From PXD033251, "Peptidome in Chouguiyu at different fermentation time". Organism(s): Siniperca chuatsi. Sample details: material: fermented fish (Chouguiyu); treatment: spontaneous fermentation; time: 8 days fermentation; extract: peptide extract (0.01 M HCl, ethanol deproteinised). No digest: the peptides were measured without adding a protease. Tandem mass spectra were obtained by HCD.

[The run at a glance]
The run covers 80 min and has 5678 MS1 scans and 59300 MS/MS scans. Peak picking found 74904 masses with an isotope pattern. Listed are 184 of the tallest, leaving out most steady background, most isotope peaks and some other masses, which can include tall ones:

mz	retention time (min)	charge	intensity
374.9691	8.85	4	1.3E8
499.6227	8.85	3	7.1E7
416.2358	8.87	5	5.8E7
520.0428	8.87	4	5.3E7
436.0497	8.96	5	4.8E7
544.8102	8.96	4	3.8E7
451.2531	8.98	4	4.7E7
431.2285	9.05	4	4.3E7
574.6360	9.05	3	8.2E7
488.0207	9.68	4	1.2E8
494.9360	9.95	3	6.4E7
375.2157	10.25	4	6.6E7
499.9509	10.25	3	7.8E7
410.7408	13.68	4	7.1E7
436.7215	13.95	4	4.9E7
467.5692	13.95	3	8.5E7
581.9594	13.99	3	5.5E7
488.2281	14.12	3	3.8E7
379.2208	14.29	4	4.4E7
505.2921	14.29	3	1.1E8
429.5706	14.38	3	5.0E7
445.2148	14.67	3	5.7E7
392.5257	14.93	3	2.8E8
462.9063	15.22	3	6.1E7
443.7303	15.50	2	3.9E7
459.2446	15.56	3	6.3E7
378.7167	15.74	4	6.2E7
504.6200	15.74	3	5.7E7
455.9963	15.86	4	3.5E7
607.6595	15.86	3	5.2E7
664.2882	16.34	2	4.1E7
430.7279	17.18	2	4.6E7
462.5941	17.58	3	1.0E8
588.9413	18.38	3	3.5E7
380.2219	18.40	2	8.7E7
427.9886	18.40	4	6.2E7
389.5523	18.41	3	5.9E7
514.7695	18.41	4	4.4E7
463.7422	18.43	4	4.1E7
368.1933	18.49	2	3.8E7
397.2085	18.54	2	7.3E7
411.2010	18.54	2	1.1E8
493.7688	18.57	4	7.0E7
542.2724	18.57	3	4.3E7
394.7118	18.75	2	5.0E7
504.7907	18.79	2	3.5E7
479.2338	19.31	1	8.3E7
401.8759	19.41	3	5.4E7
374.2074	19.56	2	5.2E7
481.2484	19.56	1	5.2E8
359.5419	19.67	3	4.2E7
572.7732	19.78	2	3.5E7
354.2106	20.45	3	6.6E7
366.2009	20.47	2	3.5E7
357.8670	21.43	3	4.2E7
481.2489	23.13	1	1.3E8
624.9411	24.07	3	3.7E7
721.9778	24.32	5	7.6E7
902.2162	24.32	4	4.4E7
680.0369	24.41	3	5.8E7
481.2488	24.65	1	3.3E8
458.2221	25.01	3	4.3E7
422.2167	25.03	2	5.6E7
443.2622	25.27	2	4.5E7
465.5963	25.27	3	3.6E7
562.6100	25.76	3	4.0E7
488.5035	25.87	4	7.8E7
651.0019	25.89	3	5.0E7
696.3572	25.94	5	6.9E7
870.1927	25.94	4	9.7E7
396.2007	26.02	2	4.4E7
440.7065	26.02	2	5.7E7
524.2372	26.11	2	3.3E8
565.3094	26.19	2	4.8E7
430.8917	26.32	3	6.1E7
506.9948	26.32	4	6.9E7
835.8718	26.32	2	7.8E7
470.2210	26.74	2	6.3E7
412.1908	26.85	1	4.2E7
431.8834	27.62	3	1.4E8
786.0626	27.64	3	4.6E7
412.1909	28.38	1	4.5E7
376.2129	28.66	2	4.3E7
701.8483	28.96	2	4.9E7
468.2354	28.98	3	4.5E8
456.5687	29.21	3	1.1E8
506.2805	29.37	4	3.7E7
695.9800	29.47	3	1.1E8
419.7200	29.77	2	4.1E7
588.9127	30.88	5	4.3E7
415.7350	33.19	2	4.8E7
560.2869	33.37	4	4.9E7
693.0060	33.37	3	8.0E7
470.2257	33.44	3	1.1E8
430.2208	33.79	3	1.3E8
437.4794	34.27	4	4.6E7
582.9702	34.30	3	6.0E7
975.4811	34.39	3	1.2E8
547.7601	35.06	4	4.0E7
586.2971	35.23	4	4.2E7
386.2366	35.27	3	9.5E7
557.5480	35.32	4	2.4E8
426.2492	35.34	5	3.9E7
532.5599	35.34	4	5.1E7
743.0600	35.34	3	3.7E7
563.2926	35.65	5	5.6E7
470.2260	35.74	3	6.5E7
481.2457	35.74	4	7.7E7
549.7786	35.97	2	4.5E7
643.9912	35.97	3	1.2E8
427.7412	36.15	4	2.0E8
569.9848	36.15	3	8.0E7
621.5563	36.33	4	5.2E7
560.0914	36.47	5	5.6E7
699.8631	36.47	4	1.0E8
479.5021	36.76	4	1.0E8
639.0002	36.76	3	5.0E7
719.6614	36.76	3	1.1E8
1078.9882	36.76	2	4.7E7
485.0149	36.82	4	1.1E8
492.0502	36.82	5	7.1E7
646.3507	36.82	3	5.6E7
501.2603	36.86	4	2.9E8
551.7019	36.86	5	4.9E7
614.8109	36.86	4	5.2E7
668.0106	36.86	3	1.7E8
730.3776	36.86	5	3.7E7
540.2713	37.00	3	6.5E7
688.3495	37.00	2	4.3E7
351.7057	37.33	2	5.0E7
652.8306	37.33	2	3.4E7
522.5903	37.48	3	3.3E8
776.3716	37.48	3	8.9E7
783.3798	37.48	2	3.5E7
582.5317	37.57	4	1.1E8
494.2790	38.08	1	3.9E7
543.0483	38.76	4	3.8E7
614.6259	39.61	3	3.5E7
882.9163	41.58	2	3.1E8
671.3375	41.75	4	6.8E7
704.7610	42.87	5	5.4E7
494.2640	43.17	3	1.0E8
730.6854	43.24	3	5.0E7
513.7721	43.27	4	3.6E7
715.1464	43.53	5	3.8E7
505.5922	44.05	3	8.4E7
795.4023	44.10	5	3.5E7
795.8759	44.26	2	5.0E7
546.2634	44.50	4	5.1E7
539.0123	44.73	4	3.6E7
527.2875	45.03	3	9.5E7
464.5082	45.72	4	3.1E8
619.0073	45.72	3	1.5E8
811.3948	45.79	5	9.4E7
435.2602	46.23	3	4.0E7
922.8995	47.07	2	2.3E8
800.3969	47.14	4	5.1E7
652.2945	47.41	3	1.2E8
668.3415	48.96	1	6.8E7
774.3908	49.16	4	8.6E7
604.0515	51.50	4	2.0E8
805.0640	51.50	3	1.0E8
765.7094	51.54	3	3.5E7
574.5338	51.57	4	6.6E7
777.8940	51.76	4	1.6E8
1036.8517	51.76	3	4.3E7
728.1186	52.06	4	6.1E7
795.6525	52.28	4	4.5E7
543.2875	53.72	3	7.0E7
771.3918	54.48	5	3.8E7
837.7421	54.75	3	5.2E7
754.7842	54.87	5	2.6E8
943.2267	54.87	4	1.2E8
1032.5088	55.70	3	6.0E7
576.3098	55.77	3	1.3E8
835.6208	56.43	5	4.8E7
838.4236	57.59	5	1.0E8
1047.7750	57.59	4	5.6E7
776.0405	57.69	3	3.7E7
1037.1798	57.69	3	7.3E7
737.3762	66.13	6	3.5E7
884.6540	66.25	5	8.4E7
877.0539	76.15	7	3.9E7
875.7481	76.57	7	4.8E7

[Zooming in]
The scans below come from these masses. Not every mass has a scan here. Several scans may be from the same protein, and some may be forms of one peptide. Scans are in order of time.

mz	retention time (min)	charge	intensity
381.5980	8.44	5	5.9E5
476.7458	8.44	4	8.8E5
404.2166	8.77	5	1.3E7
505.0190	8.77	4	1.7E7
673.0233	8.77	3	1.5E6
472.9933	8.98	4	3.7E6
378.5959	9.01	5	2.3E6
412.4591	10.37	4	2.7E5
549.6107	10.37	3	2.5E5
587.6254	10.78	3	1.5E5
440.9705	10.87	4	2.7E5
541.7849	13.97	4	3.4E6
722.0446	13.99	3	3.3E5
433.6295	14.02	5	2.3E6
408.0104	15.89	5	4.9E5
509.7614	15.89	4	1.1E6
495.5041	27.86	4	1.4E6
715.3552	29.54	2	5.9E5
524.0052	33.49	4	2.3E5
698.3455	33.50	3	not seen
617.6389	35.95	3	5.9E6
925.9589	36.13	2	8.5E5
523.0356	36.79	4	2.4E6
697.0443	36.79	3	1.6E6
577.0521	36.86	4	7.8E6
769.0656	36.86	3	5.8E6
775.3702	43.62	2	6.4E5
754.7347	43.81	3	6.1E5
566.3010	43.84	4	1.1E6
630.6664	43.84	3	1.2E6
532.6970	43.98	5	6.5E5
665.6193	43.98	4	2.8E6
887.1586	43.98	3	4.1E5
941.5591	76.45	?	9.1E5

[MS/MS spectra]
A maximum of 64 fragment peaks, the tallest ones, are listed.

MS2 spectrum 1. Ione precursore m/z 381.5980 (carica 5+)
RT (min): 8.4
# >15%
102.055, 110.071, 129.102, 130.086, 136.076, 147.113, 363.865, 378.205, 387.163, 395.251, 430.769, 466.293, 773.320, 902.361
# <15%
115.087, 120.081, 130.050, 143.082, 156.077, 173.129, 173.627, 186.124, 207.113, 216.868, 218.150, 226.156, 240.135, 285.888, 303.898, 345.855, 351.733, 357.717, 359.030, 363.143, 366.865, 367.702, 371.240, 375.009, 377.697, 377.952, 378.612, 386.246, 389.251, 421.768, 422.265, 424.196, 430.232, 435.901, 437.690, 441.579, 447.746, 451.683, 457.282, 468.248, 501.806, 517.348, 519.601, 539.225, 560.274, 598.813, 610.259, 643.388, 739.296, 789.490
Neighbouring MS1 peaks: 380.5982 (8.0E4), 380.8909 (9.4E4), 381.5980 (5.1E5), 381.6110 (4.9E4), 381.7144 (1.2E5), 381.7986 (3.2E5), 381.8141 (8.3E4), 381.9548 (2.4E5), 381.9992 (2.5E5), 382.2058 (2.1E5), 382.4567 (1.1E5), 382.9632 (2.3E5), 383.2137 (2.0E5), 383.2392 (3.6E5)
Top candidate: YASHGAADEAAASGKKGGKK - 90%
From: Fast skeletal muscle myosin heavy chain isoform 3 (G0YU50, Siniperca chuatsi)
Assignments: 129.102 -> y1-H2O | 136.076 -> immonium Y | 430.769 -> y9++ | 395.251 -> y8++ | 102.055 -> immonium E | 466.293 -> y10++ | 387.163 -> b8++ | 110.071 -> immonium H | 147.113 -> y1 | 773.320 -> b8 | 902.361 -> b9 | 130.086 -> y1-NH3 | 386.246 -> y8-H2O++ | 421.768 -> y9-H2O++ | 451.683 -> b9++ | 115.087 -> int(AA-CO) | 207.113 -> a2 | 186.124 -> int(GK) | 143.082 -> int(AA) | 501.806 -> y11++ | 389.251 -> y4 | 517.348 -> y5 | 457.282 -> y10-H2O++ | 789.490 -> y8 | 371.240 -> y4-H2O | 351.733 -> y7++

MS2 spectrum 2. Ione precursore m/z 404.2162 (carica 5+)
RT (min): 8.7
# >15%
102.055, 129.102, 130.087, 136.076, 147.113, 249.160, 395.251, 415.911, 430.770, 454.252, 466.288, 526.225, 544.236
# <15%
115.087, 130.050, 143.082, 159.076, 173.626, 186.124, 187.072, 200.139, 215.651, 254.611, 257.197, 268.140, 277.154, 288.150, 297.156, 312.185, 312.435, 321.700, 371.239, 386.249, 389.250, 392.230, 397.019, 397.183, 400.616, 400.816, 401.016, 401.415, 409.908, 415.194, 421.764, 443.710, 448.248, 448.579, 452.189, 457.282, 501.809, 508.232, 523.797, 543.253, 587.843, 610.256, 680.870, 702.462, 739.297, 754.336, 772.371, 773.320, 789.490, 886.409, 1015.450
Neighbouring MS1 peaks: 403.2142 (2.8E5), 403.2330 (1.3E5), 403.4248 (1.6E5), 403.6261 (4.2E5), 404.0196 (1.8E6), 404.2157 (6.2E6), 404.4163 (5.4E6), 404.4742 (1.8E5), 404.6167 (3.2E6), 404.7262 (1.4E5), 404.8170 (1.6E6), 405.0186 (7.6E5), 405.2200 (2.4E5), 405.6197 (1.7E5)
Relative to scan 1, this peptide measures about 113.09 Da heavier. Shared peaks include scan 1's y1, y4, y8, y8++, y9++, y10++ and y11++. Shifted by that mass, divided by the ion's charge: scan 1's b8 to 886.409 (b9 here), b8++ to 443.710 (b9++ here), b9 to 1015.450 (b10 here), b9++ to 508.232 (b10++ here).
Top candidate: LYASHGAADEAAASGKKGGKK - 90%
From: Fast skeletal muscle myosin heavy chain isoform 3 (G0YU50, Siniperca chuatsi)
Assignments: 129.102 -> y1-H2O | 136.076 -> immonium Y | 466.288 -> y10++ | 430.770 -> y9++ | 102.055 -> immonium E | 147.113 -> y1 | 395.251 -> y8++ | 249.160 -> a2 | 130.087 -> y1-NH3 | 400.616 -> parent-H2O^5 | 421.764 -> y9-H2O++ | 501.809 -> y11++ | 886.409 -> b9 | 277.154 -> b2 | 457.282 -> y10-H2O++ | 386.249 -> y8-H2O++ | 789.490 -> y8 | 508.232 -> b10++ | 389.250 -> y4 | 400.816 -> parent-H2O^5 isotope | 257.197 -> y2-H2O | 401.016 -> parent-H2O^5 2nd isotope | 443.710 -> b9++ | 371.239 -> y4-H2O | 702.462 -> y7 | 1015.450 -> b10

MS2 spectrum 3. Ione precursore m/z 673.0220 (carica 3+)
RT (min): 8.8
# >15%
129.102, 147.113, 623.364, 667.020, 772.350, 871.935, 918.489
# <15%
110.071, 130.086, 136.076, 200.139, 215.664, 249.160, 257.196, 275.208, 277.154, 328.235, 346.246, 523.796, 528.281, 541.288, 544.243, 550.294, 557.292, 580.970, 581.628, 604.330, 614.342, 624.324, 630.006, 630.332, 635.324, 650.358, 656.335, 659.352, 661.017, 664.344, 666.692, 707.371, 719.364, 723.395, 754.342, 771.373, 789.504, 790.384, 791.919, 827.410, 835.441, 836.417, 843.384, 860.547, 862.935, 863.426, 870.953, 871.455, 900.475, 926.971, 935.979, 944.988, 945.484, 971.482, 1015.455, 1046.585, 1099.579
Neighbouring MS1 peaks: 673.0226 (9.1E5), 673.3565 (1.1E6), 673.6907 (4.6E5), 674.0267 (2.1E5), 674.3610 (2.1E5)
Same neutral mass as scan 2, at another charge and at about the same time. Recurring here: that scan's b2, b10, y1 and y8.
Top candidate: LYASHGAADEAAASGKKGGKK - 99%
From: Fast skeletal muscle myosin heavy chain isoform 3 (G0YU50, Siniperca chuatsi)
Assignments: 129.102 -> y1-H2O | 667.020 -> parent-H2O+++ | 147.113 -> y1 | 871.935 -> b19++ | 935.979 -> b20++ | 130.086 -> y1-NH3 | 249.160 -> a2 | 871.455 -> y19++ isotope | 275.208 -> y2 | 723.395 -> y16++ | 277.154 -> b2 | 862.935 -> b19-H2O++ | 257.196 -> y2-H2O | 791.919 -> y17++ | 136.076 -> immonium Y | 580.970 -> y19+++ | 789.504 -> y8 | 863.426 -> b19-NH3++ | 110.071 -> immonium H | 870.953 -> y19++ | 860.547 -> y9 | 835.441 -> y18++ | 650.358 -> y14-H2O++ | 1015.455 -> b10 | 771.373 -> b8 | 635.324 -> y20+++ | 926.971 -> b20-H2O++ | 557.292 -> y18+++ | 659.352 -> y14++

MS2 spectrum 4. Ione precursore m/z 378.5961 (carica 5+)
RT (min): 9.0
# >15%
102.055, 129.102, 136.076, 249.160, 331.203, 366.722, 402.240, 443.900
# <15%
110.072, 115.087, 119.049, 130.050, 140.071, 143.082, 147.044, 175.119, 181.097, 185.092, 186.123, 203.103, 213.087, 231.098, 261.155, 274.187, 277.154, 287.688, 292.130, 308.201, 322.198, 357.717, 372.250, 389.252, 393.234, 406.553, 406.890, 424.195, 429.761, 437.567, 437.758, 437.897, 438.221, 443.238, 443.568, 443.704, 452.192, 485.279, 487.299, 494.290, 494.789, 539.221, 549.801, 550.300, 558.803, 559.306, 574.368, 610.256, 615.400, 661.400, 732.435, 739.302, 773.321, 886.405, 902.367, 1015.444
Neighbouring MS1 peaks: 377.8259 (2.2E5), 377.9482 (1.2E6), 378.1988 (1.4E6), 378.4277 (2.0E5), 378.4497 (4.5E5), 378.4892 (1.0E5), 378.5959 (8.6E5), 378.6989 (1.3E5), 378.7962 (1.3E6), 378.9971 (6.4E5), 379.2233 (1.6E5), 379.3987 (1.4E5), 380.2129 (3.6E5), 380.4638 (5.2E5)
Compared with scan 3, the neutral mass is about 128.10 Da lighter. Shared peaks include that scan's b2 and b10. Moved by the same mass: scan 3's y8 to 661.400 (y7 here), y9 to 732.435 (y8 here).
Top candidate: LYASHGAADEAAASGKKGGK - 90%
From: Fast skeletal muscle myosin heavy chain isoform 3 (G0YU50, Siniperca chuatsi)
Assignments: 136.076 -> immonium Y | 129.102 -> y1-H2O | 102.055 -> immonium E | 366.722 -> y8++ | 249.160 -> a2 | 402.240 -> y9++ | 331.203 -> y7++ | 661.400 -> y7 | 115.087 -> int(AA-CO) | 143.082 -> int(AA) | 322.198 -> y7-H2O++ | 357.717 -> y8-H2O++ | 886.405 -> b9 | 574.368 -> y6 | 277.154 -> b2 | 393.234 -> y9-H2O++ | 443.704 -> b9++ | 261.155 -> y3 | 389.252 -> y4 | 110.072 -> immonium H | 186.123 -> y2-H2O | 287.688 -> y6++ | 437.758 -> y10++ | 1015.444 -> b10 | 732.435 -> y8

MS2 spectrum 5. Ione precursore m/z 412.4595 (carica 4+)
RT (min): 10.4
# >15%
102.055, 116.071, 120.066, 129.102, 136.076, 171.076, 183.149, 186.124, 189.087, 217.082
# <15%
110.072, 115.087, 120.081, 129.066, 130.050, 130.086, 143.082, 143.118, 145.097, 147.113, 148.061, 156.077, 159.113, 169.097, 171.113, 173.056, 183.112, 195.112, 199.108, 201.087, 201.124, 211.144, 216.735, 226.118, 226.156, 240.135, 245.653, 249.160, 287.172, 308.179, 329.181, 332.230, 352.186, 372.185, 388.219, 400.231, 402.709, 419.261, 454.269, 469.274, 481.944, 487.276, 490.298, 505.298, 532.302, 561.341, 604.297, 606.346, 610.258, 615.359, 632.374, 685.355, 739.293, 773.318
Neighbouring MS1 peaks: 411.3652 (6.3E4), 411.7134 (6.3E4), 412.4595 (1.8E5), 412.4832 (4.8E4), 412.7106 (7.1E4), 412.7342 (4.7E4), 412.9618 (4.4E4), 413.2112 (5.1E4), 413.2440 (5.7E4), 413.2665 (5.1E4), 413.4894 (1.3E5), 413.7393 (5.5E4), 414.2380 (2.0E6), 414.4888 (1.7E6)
Compared with scan 4, this peptide measures about 242.14 Da lighter. Moved by the same mass, divided by the ion's charge: scan 4's y4 to 147.113 (y1 here), y6 to 332.230 (y3 here), y7 to 419.261 (y4 here), y8 to 490.298 (y5 here), y8++ to 245.653 (y5++ here).
Top candidate: LYASHGAADEAAASGKK - 90%
From: Fast skeletal muscle myosin heavy chain isoform 3 (G0YU50, Siniperca chuatsi)
Assignments: 129.102 -> y1-H2O | 136.076 -> immonium Y | 102.055 -> immonium E | 110.072 -> immonium H | 490.298 -> y5 | 249.160 -> a2 | 419.261 -> y4 | 561.341 -> y6 | 147.113 -> y1 | 130.086 -> y1-NH3 | 332.230 -> y3 | 632.374 -> y7 | 308.179 -> y7-NH3++ | 245.653 -> y5++

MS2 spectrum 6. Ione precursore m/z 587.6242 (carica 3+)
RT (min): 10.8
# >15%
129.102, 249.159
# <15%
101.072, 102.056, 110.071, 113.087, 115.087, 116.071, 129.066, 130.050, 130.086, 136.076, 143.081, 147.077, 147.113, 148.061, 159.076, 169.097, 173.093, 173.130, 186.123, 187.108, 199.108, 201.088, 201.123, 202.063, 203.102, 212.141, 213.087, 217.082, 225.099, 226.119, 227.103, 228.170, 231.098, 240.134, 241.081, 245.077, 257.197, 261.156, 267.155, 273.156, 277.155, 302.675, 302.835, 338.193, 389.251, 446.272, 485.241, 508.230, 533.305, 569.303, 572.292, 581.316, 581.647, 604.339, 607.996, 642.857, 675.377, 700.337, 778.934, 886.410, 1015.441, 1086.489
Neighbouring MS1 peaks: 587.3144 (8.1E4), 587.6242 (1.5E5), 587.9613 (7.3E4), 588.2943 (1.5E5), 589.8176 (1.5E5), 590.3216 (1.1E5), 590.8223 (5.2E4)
Relative to scan 5, the neutral mass is about 114.04 Da heavier. Moved by the same mass, divided by the ion's charge: that scan's y1 to 261.156 (y3 here), y3 to 446.272 (y5 here), y4 to 533.305 (y6 here), y5 to 604.339 (y7 here), y5++ to 302.675 (y7++ here).
Top candidate: LYASHGAADEAAASGKKGG - 99%
From: Fast skeletal muscle myosin heavy chain isoform 3 (G0YU50, Siniperca chuatsi)
Assignments: 249.159 -> a2 | 136.076 -> immonium Y | 110.071 -> immonium H | 102.056 -> immonium E | 533.305 -> y6 | 604.339 -> y7 | 1015.441 -> b10 | 675.377 -> y8 | 338.193 -> y8++ | 277.155 -> b2 | 261.156 -> y3 | 302.675 -> y7++ | 267.155 -> y6++ | 700.337 -> b7 | 508.230 -> b10++ | 389.251 -> y4 | 886.410 -> b9 | 446.272 -> y5 | 1086.489 -> b11 | 273.156 -> int(SGK) | 572.292 -> b5

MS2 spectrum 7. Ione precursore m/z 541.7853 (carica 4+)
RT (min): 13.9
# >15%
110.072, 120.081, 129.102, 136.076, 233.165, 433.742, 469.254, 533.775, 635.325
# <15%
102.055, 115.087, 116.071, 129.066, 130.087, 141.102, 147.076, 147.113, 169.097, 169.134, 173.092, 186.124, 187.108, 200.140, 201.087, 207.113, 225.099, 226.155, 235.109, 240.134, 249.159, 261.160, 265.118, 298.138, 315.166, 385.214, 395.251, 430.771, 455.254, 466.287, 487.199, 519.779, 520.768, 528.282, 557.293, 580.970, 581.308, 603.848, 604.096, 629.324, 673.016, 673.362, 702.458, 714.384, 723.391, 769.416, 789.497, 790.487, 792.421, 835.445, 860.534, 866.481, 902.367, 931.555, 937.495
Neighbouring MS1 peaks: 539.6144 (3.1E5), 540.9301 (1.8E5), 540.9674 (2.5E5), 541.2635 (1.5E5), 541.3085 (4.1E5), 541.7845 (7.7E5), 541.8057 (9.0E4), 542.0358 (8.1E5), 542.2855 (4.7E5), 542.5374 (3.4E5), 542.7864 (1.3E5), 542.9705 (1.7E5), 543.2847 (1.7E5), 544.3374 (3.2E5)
Against scan 2, the neutral mass is about 147.07 Da heavier. The peaks in common include that scan's y1, y7, y8, y8++, y9++ and y10++.
Top candidate: FLYASHGAADEAAASGKKGGKK - 99%
From: Fast skeletal muscle myosin heavy chain isoform 3 (G0YU50, Siniperca chuatsi)
Assignments: 129.102 -> y1-H2O | 120.081 -> immonium F | 233.165 -> a2 | 136.076 -> immonium Y | 635.325 -> y20+++ | 110.072 -> immonium H | 102.055 -> immonium E | 261.160 -> b2 | 723.391 -> y16++ | 147.113 -> y1 | 173.092 -> int(EA-CO) | 528.282 -> y17+++ | 129.066 -> int(GA) | 557.293 -> y18+++ | 581.308 -> y19+++ isotope | 789.497 -> y8 | 860.534 -> y9 | 201.087 -> int(EA) | 130.087 -> y1-NH3 | 580.970 -> y19+++ | 186.124 -> int(GK) | 225.099 -> int(SH) | 430.771 -> y9++ | 673.016 -> y21+++ | 702.458 -> y7 | 235.109 -> int(YA) | 207.113 -> int(YA-CO) | 835.445 -> y18++ | 395.251 -> y8++ | 466.287 -> y10++ | 931.555 -> y10 | 714.384 -> y16-H2O++

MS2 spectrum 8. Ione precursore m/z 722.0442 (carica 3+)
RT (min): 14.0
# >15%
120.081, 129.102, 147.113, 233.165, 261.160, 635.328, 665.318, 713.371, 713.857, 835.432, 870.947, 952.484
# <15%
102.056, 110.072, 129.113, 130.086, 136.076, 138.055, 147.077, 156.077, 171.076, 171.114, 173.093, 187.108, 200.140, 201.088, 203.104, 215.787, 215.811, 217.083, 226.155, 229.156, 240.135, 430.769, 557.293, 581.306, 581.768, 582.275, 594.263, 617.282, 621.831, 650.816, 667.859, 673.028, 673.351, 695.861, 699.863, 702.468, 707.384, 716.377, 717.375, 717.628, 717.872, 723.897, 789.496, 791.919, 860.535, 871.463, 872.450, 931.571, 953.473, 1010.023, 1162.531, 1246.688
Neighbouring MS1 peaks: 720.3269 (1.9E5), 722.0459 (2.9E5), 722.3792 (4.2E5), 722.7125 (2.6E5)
The same neutral mass as scan 7, in a different charge state and at about the same time. The peaks in common include that scan's y1, y7, y8, y9, y9++, y10, y18++ and y20+++.
Top candidate: FLYASHGAADEAAASGKKGGKK - 99%
From: Fast skeletal muscle myosin heavy chain isoform 3 (G0YU50, Siniperca chuatsi)
Assignments: 129.102 -> y1-H2O | 233.165 -> a2 | 261.160 -> b2 | 952.484 -> y20++ | 635.328 -> y20+++ | 120.081 -> immonium F | 147.113 -> y1 | 835.432 -> y18++ | 870.947 -> y19++ | 791.919 -> y17++ | 136.076 -> immonium Y | 789.496 -> y8 | 931.571 -> y10 | 110.072 -> immonium H | 860.535 -> y9 | 102.056 -> immonium E | 130.086 -> y1-NH3 | 617.282 -> b12++ | 581.768 -> b11++ | 716.377 -> parent-NH3+++ | 430.769 -> y9++ | 1162.531 -> b11 | 1246.688 -> y13 | 702.468 -> y7

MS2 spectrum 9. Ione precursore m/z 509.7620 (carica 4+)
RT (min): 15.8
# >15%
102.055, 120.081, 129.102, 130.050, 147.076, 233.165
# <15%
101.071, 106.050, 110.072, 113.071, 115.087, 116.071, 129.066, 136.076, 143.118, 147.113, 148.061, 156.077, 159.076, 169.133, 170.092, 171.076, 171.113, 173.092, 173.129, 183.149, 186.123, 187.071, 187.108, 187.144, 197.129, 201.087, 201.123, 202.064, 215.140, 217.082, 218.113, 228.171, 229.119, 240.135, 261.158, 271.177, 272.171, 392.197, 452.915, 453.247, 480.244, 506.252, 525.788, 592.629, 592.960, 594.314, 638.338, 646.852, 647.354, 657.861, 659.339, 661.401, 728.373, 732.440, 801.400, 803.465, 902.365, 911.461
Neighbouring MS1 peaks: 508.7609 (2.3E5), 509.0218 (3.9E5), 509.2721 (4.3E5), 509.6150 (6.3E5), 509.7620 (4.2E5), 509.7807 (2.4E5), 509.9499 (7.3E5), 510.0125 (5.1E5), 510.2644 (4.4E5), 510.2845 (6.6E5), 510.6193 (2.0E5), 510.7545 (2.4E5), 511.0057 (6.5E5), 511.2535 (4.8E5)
Compared with scan 8, the neutral mass is about 128.09 Da lighter. The peaks in common include that scan's b2 and y1. Shifted by that mass: scan 8's y8 to 661.401 (y7 here), y9 to 732.440 (y8 here), y10 to 803.465 (y9 here).
Top candidate: FLYASHGAADEAAASGKKGGK - 90%
From: Fast skeletal muscle myosin heavy chain isoform 3 (G0YU50, Siniperca chuatsi)
Assignments: 129.102 -> y1-H2O | 120.081 -> immonium F | 233.165 -> a2 | 102.055 -> immonium E | 136.076 -> immonium Y | 110.072 -> immonium H | 661.401 -> y7 | 592.960 -> b18+++ isotope | 732.440 -> y8 | 261.158 -> b2 | 186.123 -> y2-H2O | 147.113 -> y1 | 659.339 -> y15++ | 592.629 -> b18+++ | 187.108 -> y2-NH3 | 803.465 -> y9

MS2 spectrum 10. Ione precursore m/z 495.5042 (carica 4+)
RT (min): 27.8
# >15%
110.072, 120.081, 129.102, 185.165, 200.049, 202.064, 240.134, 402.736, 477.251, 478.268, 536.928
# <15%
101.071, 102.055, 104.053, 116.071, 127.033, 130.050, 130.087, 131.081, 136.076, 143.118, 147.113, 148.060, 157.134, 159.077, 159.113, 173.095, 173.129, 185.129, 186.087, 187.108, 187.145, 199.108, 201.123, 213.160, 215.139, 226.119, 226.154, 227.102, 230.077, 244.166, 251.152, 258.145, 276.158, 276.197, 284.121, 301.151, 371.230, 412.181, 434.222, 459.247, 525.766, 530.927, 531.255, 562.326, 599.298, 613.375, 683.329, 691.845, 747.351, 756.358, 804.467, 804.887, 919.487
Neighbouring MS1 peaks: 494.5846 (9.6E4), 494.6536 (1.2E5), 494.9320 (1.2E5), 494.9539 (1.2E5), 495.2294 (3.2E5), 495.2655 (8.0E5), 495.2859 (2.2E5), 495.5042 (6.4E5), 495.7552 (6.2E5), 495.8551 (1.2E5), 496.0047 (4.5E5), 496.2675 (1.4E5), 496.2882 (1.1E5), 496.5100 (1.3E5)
Top candidate: ASVIPEGQFMDNKKASEK - 99%
From: Fast skeletal muscle myosin heavy chain isoform 3 (G0YU50, Siniperca chuatsi)
Assignments: 129.102 -> y1-H2O | 240.134 -> b3-H2O | 536.928 -> y14+++ | 120.081 -> immonium F | 402.736 -> y7++ | 102.055 -> immonium E | 258.145 -> b3 | 147.113 -> y1 | 804.887 -> y14++ | 159.077 -> b2 | 691.845 -> y12++ | 599.298 -> y10++ | 562.326 -> y5 | 131.081 -> a2 | 130.087 -> y1-NH3 | 804.467 -> y7 | 412.181 -> int(PEGQ) | 756.358 -> y13++ | 525.766 -> y9++ | 434.222 -> y4 | 371.230 -> b4 | 747.351 -> y13-H2O++ | 101.071 -> immonium Q | 104.053 -> immonium M | 919.487 -> y8 | 173.095 -> y3-H2O++ | 276.158 -> y2 | 683.329 -> y12-NH3++

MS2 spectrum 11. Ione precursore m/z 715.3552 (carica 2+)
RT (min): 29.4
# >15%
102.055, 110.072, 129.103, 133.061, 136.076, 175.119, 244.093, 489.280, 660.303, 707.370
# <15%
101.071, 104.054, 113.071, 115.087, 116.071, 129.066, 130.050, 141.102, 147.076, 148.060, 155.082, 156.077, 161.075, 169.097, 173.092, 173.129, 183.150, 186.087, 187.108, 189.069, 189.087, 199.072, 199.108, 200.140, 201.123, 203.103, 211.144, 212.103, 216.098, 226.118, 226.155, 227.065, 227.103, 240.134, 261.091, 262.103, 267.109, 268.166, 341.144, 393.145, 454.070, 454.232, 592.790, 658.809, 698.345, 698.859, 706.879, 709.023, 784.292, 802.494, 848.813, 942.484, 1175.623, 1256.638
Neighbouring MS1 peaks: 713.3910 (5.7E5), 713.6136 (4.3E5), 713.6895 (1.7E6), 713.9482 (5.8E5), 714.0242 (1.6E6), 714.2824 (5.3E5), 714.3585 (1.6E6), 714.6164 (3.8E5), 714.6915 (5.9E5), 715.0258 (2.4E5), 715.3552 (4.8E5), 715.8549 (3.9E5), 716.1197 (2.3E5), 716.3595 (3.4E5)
Top candidate: IPNESKTPGLMEN - 99%
From: Fast skeletal muscle myosin heavy chain isoform 3 (G0YU50, Siniperca chuatsi)
Assignments: 133.061 -> y1 | 244.093 -> y2-H2O | 102.055 -> immonium E | 660.303 -> y6 | 183.150 -> a2 | 658.809 -> y12++ | 262.103 -> y2 | 211.144 -> b2 | 104.054 -> immonium M | 393.145 -> y3 | 454.232 -> b4

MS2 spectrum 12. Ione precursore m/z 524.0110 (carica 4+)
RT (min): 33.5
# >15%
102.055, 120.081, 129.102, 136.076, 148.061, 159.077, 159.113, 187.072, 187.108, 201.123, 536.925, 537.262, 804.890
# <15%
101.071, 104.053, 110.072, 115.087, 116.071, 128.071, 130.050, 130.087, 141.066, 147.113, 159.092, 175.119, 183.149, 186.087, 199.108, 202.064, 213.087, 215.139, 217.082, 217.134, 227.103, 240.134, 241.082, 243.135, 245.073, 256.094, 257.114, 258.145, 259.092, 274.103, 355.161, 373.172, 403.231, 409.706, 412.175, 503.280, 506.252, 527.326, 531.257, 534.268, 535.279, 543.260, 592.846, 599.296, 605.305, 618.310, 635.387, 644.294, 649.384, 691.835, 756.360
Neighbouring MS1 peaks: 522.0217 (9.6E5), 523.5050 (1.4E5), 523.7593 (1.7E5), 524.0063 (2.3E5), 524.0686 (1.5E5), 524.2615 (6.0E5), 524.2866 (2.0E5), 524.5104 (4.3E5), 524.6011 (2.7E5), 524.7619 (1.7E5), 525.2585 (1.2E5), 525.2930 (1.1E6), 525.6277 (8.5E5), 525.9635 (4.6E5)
Compared with scan 10, the neutral mass is about 114.03 Da heavier. The peaks in common include that scan's y1, y10++, y12++, y13++, y14++ and y14+++.
Top candidate: NASVIPEGQFMDNKKASEK - 90%
From: Fast skeletal muscle myosin heavy chain isoform 3 (G0YU50, Siniperca chuatsi)
Assignments: 129.102 -> y1-H2O | 120.081 -> immonium F | 102.055 -> immonium E | 537.262 -> y14+++ isotope | 804.890 -> y14++ | 536.925 -> y14+++ | 147.113 -> y1 | 355.161 -> b4-NH3 | 256.094 -> b3-NH3 | 599.296 -> y10++ | 104.053 -> immonium M | 130.087 -> y1-NH3 | 258.145 -> y2-H2O | 691.835 -> y12++ | 756.360 -> y13++ | 101.071 -> immonium Q | 186.087 -> b2

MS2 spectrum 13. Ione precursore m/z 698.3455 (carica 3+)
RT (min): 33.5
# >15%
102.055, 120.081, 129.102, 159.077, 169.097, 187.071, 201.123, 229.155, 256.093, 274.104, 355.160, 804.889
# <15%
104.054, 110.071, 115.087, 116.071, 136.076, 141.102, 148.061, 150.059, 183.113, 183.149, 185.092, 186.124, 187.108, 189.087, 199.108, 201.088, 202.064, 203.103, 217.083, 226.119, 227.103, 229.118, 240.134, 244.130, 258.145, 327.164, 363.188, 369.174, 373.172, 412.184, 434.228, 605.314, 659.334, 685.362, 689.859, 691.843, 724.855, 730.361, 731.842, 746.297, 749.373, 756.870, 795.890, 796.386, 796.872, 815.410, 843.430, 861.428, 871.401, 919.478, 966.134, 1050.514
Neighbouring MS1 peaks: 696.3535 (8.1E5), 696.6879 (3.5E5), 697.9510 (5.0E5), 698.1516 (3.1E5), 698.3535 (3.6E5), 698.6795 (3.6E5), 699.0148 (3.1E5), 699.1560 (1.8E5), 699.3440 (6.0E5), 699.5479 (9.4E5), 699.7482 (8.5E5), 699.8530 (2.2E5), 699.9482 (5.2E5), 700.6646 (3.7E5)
Compared with scan 10, the neutral mass is about 114.03 Da heavier. The peaks in common include that scan's y4, y8, y12++ and y14++.
Top candidate: NASVIPEGQFMDNKKASEK - 90%
From: Fast skeletal muscle myosin heavy chain isoform 3 (G0YU50, Siniperca chuatsi)
Assignments: 129.102 -> y1-H2O | 804.889 -> y14++ | 355.160 -> b4-NH3 | 256.093 -> b3-NH3 | 102.055 -> immonium E | 120.081 -> immonium F | 861.428 -> y15++ | 691.843 -> y12++ | 796.386 -> y14-NH3++ | 412.184 -> int(PEGQ) | 795.890 -> y14-H2O++ | 1050.514 -> y9 | 104.054 -> immonium M | 434.228 -> y4 | 919.478 -> y8 | 363.188 -> y3 | 258.145 -> y2-H2O

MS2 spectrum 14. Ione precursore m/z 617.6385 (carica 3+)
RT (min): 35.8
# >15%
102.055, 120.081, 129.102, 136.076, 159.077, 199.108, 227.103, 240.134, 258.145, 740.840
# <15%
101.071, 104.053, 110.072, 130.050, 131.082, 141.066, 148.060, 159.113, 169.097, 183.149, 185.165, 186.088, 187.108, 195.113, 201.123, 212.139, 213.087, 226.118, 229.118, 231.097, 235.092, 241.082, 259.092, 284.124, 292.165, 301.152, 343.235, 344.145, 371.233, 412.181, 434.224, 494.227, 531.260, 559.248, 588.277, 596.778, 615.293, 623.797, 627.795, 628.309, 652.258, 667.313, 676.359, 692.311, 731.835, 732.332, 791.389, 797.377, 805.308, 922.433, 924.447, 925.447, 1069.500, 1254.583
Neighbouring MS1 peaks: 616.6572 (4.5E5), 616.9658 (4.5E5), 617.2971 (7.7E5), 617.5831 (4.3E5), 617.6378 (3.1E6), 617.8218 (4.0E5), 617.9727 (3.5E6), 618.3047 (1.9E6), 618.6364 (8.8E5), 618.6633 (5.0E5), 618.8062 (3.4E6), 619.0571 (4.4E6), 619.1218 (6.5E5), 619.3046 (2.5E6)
Compared with scan 10, the neutral mass is about 128.09 Da lighter. The peaks in common include that scan's b2, b3 and b4. Shifted by that mass, divided by the ion's charge: that scan's y2 to 148.060 (y1 here), y5 to 434.224 (y4 here), y7 to 676.359 (y6 here), y8 to 791.389 (y7 here), y12++ to 627.795 (y11++ here).
Top candidate: ASVIPEGQFMDNKKASE - 99%
From: Fast skeletal muscle myosin heavy chain isoform 3 (G0YU50, Siniperca chuatsi)
Assignments: 240.134 -> b3-H2O | 740.840 -> y13++ | 258.145 -> b3 | 227.103 -> int(PE) | 120.081 -> immonium F | 199.108 -> int(PE-CO) | 102.055 -> immonium E | 159.077 -> b2 | 412.181 -> int(PEGQ) | 627.795 -> y11++ | 434.224 -> y4 | 284.124 -> int(PEG) | 732.332 -> y13-NH3++ | 343.235 -> a4 | 187.108 -> int(SV) | 131.082 -> a2 | 922.433 -> y8 | 676.359 -> y6 | 159.113 -> int(SV-CO) | 1069.500 -> y9 | 731.835 -> y13-H2O++ | 791.389 -> y7 | 186.088 -> int(GQ) | 371.233 -> b4 | 148.060 -> y1 | 104.053 -> immonium M | 797.377 -> y14++ | 235.092 -> y2 | 1254.583 -> y11 | 692.311 -> y12++ | 130.050 -> y1-H2O | 141.066 -> b2-H2O | 559.248 -> int(PEGQF) | 169.097 -> int(SV-H2O) | 101.071 -> immonium Q

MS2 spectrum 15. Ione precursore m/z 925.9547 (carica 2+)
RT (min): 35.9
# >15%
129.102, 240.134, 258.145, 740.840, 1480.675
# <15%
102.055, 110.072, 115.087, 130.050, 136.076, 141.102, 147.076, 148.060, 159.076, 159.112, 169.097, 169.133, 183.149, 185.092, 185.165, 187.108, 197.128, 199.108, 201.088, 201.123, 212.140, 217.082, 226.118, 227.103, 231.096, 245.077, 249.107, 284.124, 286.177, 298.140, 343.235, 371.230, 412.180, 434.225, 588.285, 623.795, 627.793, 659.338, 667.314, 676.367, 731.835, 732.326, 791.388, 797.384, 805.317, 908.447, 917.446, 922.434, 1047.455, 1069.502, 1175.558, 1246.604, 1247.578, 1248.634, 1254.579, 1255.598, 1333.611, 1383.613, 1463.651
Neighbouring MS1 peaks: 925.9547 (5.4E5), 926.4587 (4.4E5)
The same neutral mass as scan 14, in a different charge state and at about the same time. The peaks in common include that scan's y6, y7, y8, y9, y11, y11++, y13++ and y14++.
Top candidate: ASVIPEGQFMDNKKASE - 99%
From: Fast skeletal muscle myosin heavy chain isoform 3 (G0YU50, Siniperca chuatsi)
Assignments: 240.134 -> b3-H2O | 258.145 -> b3 | 740.840 -> y13++ | 1480.675 -> y13 | 343.235 -> a4 | 227.103 -> int(PE) | 187.108 -> int(SV) | 148.060 -> y1 | 371.230 -> b4 | 797.384 -> y14++ | 199.108 -> int(PE-CO) | 676.367 -> y6 | 1254.579 -> y11 | 217.082 -> y2-H2O | 102.055 -> immonium E | 434.225 -> y4 | 159.076 -> b2 | 732.326 -> y13-NH3++ | 627.793 -> y11++ | 922.434 -> y8 | 1463.651 -> y13-NH3 | 412.180 -> int(PEGQ) | 1069.502 -> y9 | 130.050 -> y1-H2O | 159.112 -> int(SV-CO) | 169.097 -> int(SV-H2O) | 284.124 -> int(PEG) | 917.446 -> parent-NH3++ | 791.388 -> y7 | 659.338 -> y6-NH3 | 1383.613 -> y12 | 731.835 -> y13-H2O++

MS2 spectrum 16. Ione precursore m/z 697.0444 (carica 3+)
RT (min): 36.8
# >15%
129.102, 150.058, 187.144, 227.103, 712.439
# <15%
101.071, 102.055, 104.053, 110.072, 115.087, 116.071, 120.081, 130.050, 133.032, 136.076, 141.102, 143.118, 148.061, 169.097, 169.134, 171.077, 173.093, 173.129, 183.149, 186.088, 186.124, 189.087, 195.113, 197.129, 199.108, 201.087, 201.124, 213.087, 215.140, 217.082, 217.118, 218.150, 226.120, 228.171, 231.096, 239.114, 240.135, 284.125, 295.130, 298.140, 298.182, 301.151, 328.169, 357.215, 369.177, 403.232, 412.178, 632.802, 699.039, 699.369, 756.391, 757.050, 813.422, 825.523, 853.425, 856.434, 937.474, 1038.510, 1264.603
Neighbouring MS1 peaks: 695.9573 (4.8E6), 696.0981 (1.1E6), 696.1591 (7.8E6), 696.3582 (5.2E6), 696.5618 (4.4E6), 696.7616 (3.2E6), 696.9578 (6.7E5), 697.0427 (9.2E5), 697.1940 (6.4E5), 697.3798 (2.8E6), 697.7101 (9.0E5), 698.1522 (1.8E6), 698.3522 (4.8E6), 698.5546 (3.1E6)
Top candidate: KVLNASVIPEGQFMDNKKA - 90%
From: Fast skeletal muscle myosin heavy chain isoform 3 (G0YU50, Siniperca chuatsi)
Assignments: 712.439 -> b7 | 120.081 -> immonium F | 102.055 -> immonium E | 632.802 -> y11++ | 825.523 -> b8 | 104.053 -> immonium M | 1264.603 -> y11 | 201.124 -> y2-NH3 | 218.150 -> y2 | 228.171 -> b2 | 101.071 -> immonium Q | 853.425 -> y7 | 1038.510 -> y9 | 298.182 -> b6-H2O++

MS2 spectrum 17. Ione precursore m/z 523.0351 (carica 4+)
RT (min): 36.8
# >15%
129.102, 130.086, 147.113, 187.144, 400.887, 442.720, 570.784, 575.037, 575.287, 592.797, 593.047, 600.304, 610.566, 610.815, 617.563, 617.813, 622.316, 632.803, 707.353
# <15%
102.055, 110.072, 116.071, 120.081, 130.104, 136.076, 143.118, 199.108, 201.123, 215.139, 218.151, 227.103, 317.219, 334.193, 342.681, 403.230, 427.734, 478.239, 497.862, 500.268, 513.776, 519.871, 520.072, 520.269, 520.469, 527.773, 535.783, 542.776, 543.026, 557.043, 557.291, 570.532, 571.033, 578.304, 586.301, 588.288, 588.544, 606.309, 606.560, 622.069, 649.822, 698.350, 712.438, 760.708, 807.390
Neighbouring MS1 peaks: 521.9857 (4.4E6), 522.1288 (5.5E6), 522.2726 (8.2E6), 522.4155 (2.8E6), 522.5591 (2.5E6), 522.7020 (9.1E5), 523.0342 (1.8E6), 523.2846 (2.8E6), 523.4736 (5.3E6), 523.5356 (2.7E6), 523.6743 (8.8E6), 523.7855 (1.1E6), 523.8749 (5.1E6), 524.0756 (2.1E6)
The same neutral mass as scan 16, at another charge and at about the same time. Shared peaks include scan 16's b7, y2 and y11++.
Top candidate: KVLNASVIPEGQFMDNKKA - 60%; else none of these - 40%
From: Fast skeletal muscle myosin heavy chain isoform 3 (G0YU50, Siniperca chuatsi), if the peptide is right
Assignments: 632.803 -> y11++ | 102.055 -> immonium E | 712.438 -> b7 | 120.081 -> immonium F | 201.123 -> y2-NH3 | 218.151 -> y2

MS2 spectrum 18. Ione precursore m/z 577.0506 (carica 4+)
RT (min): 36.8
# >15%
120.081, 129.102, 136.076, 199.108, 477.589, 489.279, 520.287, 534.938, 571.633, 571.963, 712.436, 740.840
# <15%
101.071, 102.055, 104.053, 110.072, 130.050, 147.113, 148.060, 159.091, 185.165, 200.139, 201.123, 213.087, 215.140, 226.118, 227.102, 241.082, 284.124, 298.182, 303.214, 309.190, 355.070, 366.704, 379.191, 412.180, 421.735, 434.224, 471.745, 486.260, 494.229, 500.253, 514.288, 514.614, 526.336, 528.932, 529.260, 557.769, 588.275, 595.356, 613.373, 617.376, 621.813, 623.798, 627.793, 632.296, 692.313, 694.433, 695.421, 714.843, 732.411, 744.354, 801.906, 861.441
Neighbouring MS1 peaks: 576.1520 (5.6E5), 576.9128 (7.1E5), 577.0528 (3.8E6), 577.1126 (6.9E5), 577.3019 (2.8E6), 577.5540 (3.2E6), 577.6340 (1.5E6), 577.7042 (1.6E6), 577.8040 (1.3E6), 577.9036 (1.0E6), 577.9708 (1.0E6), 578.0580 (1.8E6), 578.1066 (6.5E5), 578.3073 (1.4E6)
Against scan 16, this peptide measures about 216.06 Da heavier. Shared peaks include that scan's b7. Shifted by that mass, divided by the ion's charge: scan 16's y2 to 434.224 (y4 here), y11++ to 740.840 (y13++ here).
Top candidate: KVLNASVIPEGQFMDNKKASE - 90%
From: Fast skeletal muscle myosin heavy chain isoform 3 (G0YU50, Siniperca chuatsi)
Assignments: 120.081 -> immonium F | 740.840 -> y13++ | 712.436 -> b7 | 494.229 -> y13+++ | 102.055 -> immonium E | 148.060 -> y1 | 627.793 -> y11++ | 595.356 -> b6-H2O | 613.373 -> b6 | 412.180 -> int(PEGQ) | 526.336 -> b5 | 104.053 -> immonium M | 284.124 -> int(PEG) | 692.313 -> y12++ | 434.224 -> y4 | 298.182 -> b6-H2O++ | 130.050 -> y1-H2O | 101.071 -> immonium Q

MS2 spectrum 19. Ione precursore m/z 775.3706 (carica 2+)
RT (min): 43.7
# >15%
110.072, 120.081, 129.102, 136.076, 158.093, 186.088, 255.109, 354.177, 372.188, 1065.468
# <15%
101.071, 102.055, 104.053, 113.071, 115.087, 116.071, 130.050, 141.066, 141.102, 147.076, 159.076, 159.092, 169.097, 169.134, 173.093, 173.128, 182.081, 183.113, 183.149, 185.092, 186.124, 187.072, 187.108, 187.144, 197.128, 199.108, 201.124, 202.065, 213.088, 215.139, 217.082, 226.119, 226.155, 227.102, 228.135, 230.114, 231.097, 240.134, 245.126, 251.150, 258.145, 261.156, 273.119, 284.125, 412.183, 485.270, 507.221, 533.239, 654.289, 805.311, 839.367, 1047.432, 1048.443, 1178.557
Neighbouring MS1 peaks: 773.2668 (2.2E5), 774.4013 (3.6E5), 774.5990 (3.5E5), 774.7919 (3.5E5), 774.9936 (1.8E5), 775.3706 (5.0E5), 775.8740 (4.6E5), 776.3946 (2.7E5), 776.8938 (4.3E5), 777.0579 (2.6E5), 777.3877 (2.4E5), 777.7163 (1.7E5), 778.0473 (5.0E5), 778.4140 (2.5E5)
Top candidate: NASVIPEGQFMDNK - 99%
From: Fast skeletal muscle myosin heavy chain isoform 3 (G0YU50, Siniperca chuatsi)
Assignments: 129.102 -> y1-H2O | 354.177 -> b4-H2O | 255.109 -> b3-H2O | 1065.468 -> y9 | 186.088 -> b2 | 120.081 -> immonium F | 372.188 -> b4 | 158.093 -> a2 | 102.055 -> immonium E | 199.108 -> int(PE-CO) | 227.102 -> int(PE) | 240.134 -> int(ASV-H2O) | 273.119 -> b3 | 1178.557 -> y10 | 187.108 -> int(SV) | 839.367 -> y7 | 104.053 -> immonium M | 169.097 -> int(SV-H2O) | 159.076 -> int(AS) | 533.239 -> y9++ | 261.156 -> y2 | 412.183 -> int(PEGQ) | 654.289 -> y5 | 1048.443 -> y9-NH3 | 141.066 -> int(AS-H2O) | 187.072 -> int(EG) | 101.071 -> immonium Q | 245.126 -> a3 | 258.145 -> int(ASV) | 284.125 -> int(PEG) | 507.221 -> y4 | 485.270 -> b5

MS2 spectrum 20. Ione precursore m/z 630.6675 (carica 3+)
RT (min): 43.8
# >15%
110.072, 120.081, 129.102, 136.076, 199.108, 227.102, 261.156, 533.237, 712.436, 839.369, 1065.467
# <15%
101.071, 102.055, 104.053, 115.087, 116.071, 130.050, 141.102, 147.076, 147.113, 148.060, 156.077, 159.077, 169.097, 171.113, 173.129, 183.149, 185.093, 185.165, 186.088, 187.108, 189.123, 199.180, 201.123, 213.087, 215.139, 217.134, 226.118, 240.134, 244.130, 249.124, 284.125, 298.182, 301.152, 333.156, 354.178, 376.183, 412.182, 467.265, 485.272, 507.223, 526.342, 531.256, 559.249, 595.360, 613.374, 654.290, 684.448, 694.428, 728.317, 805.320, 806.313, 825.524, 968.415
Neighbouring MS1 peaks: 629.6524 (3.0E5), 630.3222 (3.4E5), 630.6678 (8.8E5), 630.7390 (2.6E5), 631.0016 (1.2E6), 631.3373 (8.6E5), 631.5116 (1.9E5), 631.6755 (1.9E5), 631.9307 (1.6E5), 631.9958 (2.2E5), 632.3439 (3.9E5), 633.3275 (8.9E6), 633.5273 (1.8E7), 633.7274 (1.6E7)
Relative to scan 16, this peptide measures about 199.13 Da lighter. Recurring here: scan 16's b7 and b8. Shifted by that mass, divided by the ion's charge: that scan's y7 to 654.290 (y5 here), y9 to 839.369 (y7 here), y11 to 1065.467 (y9 here), y11++ to 533.237 (y9++ here).
Top candidate: KVLNASVIPEGQFMDNK - 99%
From: Fast skeletal muscle myosin heavy chain isoform 3 (G0YU50, Siniperca chuatsi)
Assignments: 129.102 -> y1-H2O | 712.436 -> b7 | 533.237 -> y9++ | 120.081 -> immonium F | 1065.467 -> y9 | 261.156 -> y2 | 839.369 -> y7 | 825.524 -> b8 | 102.055 -> immonium E | 412.182 -> int(PEGQ) | 654.290 -> y5 | 595.360 -> b6-H2O | 284.125 -> int(PEG) | 968.415 -> y8 | 507.223 -> y4 | 104.053 -> immonium M | 298.182 -> b6-H2O++ | 376.183 -> y3 | 694.428 -> b7-H2O | 147.113 -> y1 | 244.130 -> y2-NH3 | 101.071 -> immonium Q | 559.249 -> int(PEGQF) | 333.156 -> int(GQF)

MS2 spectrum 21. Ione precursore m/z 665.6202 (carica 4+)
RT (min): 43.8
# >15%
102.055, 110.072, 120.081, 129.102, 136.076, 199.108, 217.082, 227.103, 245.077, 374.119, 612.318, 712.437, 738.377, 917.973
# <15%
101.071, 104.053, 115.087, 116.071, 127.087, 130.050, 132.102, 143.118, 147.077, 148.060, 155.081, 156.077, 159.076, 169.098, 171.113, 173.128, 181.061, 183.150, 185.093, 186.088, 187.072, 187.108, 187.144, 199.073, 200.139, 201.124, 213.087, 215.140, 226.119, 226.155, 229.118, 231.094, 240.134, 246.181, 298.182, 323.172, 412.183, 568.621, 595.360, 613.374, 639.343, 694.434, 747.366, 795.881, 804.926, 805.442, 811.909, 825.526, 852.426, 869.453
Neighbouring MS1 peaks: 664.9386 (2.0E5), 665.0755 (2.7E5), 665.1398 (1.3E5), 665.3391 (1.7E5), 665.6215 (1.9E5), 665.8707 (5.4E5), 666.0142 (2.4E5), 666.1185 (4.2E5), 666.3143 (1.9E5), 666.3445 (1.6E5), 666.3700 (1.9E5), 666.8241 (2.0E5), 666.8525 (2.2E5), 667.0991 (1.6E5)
Compared with scan 18, the neutral mass is about 354.28 Da heavier. The peaks in common include that scan's b6 and b7. Shifted by that mass, divided by the ion's charge: scan 18's y11++ to 804.926 (y14++ here), y12++ to 869.453 (y15++ here), y13++ to 917.973 (y16++ here), y13+++ to 612.318 (y16+++ here).
Top candidate: KVLNASVIPEGQFMDNKKASEKLL - 90%
From: Fast skeletal muscle myosin heavy chain isoform 3 (G0YU50, Siniperca chuatsi)
Assignments: 712.437 -> b7 | 120.081 -> immonium F | 917.973 -> y16++ | 612.318 -> y16+++ | 102.055 -> immonium E | 825.526 -> b8 | 804.926 -> y14++ | 595.360 -> b6-H2O | 613.374 -> b6 | 187.144 -> y3++ | 104.053 -> immonium M | 298.182 -> b6-H2O++ | 132.102 -> y1 | 412.183 -> int(PEGQ) | 869.453 -> y15++ | 101.071 -> immonium Q

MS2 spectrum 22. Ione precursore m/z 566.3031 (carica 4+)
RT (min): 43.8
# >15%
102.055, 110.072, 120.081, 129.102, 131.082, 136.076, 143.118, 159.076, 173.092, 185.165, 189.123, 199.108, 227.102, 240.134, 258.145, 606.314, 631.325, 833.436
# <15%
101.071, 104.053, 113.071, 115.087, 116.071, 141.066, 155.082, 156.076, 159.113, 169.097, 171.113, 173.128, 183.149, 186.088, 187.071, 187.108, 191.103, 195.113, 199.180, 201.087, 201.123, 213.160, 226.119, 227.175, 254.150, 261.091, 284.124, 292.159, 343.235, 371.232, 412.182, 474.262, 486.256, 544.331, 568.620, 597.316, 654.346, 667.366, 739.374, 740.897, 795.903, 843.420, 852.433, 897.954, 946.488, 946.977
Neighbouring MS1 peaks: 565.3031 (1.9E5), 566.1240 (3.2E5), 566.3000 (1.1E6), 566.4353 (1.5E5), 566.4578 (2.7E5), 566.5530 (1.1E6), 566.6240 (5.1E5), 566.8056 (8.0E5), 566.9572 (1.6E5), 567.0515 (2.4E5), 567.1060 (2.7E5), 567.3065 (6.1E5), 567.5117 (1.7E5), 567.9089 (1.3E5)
Compared with scan 10, the neutral mass is about 283.20 Da heavier. Shared peaks include scan 10's b2, b3 and b4. Shifted by that mass, divided by the ion's charge: scan 10's y7++ to 544.331 (y10++ here), y9++ to 667.366 (y12++ here), y10++ to 740.897 (y13++ here), y12++ to 833.436 (y15++ here), y13++ to 897.954 (y16++ here).
Top candidate: ASVIPEGQFMDNKKASEKLLG - 99%
From: Fast skeletal muscle myosin heavy chain isoform 3 (G0YU50, Siniperca chuatsi)
Assignments: 240.134 -> b3-H2O | 631.325 -> y17+++ | 120.081 -> immonium F | 258.145 -> b3 | 159.076 -> b2 | 102.055 -> immonium E | 131.082 -> a2 | 189.123 -> y2 | 833.436 -> y15++ | 104.053 -> immonium M | 568.620 -> b16+++ | 852.433 -> b16++ | 946.488 -> y17++ | 412.182 -> int(PEGQ) | 284.124 -> int(PEG) | 544.331 -> y10++ | 740.897 -> y13++ | 371.232 -> b4 | 343.235 -> a4 | 101.071 -> immonium Q | 171.113 -> y2-H2O | 141.066 -> b2-H2O | 654.346 -> b7 | 843.420 -> b16-H2O++ | 667.366 -> y12++ | 897.954 -> y16++

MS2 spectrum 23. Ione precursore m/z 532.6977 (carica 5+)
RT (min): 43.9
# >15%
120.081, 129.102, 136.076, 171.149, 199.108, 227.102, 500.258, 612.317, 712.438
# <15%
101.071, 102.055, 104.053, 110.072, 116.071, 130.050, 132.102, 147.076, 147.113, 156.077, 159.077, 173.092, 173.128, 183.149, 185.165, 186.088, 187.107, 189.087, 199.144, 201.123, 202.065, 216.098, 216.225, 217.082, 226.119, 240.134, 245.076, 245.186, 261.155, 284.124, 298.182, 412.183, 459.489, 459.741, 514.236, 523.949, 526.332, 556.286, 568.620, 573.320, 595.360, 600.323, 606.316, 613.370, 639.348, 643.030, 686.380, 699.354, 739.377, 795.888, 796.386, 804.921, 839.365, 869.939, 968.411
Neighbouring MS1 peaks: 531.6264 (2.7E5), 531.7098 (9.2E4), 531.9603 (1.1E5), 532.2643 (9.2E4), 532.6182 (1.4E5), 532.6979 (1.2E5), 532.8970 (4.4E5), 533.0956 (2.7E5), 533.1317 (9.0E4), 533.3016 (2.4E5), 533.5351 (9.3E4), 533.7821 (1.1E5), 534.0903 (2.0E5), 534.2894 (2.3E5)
The same neutral mass as scan 21, at another charge and at about the same time. Shared peaks include that scan's b6, b7, y1, y14++ and y16+++.
Top candidate: KVLNASVIPEGQFMDNKKASEKLL - 90%
From: Fast skeletal muscle myosin heavy chain isoform 3 (G0YU50, Siniperca chuatsi)
Assignments: 612.317 -> y16+++ | 712.438 -> b7 | 120.081 -> immonium F | 595.360 -> b6-H2O | 102.055 -> immonium E | 613.370 -> b6 | 804.921 -> y14++ | 104.053 -> immonium M | 412.183 -> int(PEGQ) | 245.186 -> y2 | 101.071 -> immonium Q | 284.124 -> int(PEG) | 132.102 -> y1 | 298.182 -> b6-H2O++ | 526.332 -> b5 | 573.320 -> y10++

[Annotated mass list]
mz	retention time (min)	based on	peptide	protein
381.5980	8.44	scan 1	YASHGAADEAAASGKKGGKK	Fast skeletal muscle myosin heavy chain isoform 3 (G0YU50)
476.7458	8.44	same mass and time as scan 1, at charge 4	YASHGAADEAAASGKKGGKK	Fast skeletal muscle myosin heavy chain isoform 3 (G0YU50)
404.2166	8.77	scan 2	LYASHGAADEAAASGKKGGKK	Fast skeletal muscle myosin heavy chain isoform 3 (G0YU50)
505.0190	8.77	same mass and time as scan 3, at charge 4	LYASHGAADEAAASGKKGGKK	Fast skeletal muscle myosin heavy chain isoform 3 (G0YU50)
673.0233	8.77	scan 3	LYASHGAADEAAASGKKGGKK	Fast skeletal muscle myosin heavy chain isoform 3 (G0YU50)
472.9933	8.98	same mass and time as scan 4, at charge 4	LYASHGAADEAAASGKKGGK	Fast skeletal muscle myosin heavy chain isoform 3 (G0YU50)
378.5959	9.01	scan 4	LYASHGAADEAAASGKKGGK	Fast skeletal muscle myosin heavy chain isoform 3 (G0YU50)
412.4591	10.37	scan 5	LYASHGAADEAAASGKK	Fast skeletal muscle myosin heavy chain isoform 3 (G0YU50)
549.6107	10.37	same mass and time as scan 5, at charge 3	LYASHGAADEAAASGKK	Fast skeletal muscle myosin heavy chain isoform 3 (G0YU50)
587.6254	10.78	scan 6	LYASHGAADEAAASGKKGG	Fast skeletal muscle myosin heavy chain isoform 3 (G0YU50)
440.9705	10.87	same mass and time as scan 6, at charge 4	LYASHGAADEAAASGKKGG	Fast skeletal muscle myosin heavy chain isoform 3 (G0YU50)
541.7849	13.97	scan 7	FLYASHGAADEAAASGKKGGKK	Fast skeletal muscle myosin heavy chain isoform 3 (G0YU50)
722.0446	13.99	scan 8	FLYASHGAADEAAASGKKGGKK	Fast skeletal muscle myosin heavy chain isoform 3 (G0YU50)
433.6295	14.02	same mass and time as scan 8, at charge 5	FLYASHGAADEAAASGKKGGKK	Fast skeletal muscle myosin heavy chain isoform 3 (G0YU50)
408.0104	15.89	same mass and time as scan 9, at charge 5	FLYASHGAADEAAASGKKGGK	Fast skeletal muscle myosin heavy chain isoform 3 (G0YU50)
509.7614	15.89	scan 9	FLYASHGAADEAAASGKKGGK	Fast skeletal muscle myosin heavy chain isoform 3 (G0YU50)
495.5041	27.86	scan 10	ASVIPEGQFMDNKKASEK	Fast skeletal muscle myosin heavy chain isoform 3 (G0YU50)
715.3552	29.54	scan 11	IPNESKTPGLMEN	Fast skeletal muscle myosin heavy chain isoform 3 (G0YU50)
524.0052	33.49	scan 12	NASVIPEGQFMDNKKASEK	Fast skeletal muscle myosin heavy chain isoform 3 (G0YU50)
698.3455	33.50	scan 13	NASVIPEGQFMDNKKASEK	Fast skeletal muscle myosin heavy chain isoform 3 (G0YU50)
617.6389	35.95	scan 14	ASVIPEGQFMDNKKASE	Fast skeletal muscle myosin heavy chain isoform 3 (G0YU50)
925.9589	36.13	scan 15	ASVIPEGQFMDNKKASE	Fast skeletal muscle myosin heavy chain isoform 3 (G0YU50)
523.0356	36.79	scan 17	KVLNASVIPEGQFMDNKKA (uncertain)	Fast skeletal muscle myosin heavy chain isoform 3 (G0YU50), if the peptide is right
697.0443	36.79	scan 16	KVLNASVIPEGQFMDNKKA	Fast skeletal muscle myosin heavy chain isoform 3 (G0YU50)
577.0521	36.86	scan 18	KVLNASVIPEGQFMDNKKASE	Fast skeletal muscle myosin heavy chain isoform 3 (G0YU50)
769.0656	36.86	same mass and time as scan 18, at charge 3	KVLNASVIPEGQFMDNKKASE	Fast skeletal muscle myosin heavy chain isoform 3 (G0YU50)
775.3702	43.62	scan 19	NASVIPEGQFMDNK	Fast skeletal muscle myosin heavy chain isoform 3 (G0YU50)
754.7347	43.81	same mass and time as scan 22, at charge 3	ASVIPEGQFMDNKKASEKLLG	Fast skeletal muscle myosin heavy chain isoform 3 (G0YU50)
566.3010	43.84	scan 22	ASVIPEGQFMDNKKASEKLLG	Fast skeletal muscle myosin heavy chain isoform 3 (G0YU50)
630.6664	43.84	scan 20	KVLNASVIPEGQFMDNK	Fast skeletal muscle myosin heavy chain isoform 3 (G0YU50)
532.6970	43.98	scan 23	KVLNASVIPEGQFMDNKKASEKLL	Fast skeletal muscle myosin heavy chain isoform 3 (G0YU50)
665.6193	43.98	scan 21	KVLNASVIPEGQFMDNKKASEKLL	Fast skeletal muscle myosin heavy chain isoform 3 (G0YU50)
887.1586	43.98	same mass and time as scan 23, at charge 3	KVLNASVIPEGQFMDNKKASEKLL	Fast skeletal muscle myosin heavy chain isoform 3 (G0YU50)
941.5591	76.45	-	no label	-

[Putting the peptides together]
- Scans 1, 2, 3, 4, 5, 6, 7, 8, 9, 10, 11, 12, 13, 14, 15, 16, 18, 19, 20, 21, 22 and 23: 17 peptides of Fast skeletal muscle myosin heavy chain isoform 3 (G0YU50, Siniperca chuatsi). These scans cover residues 621-642, 677-689 and 726-750 of its 1937 residues. Scan 17 may belong here too.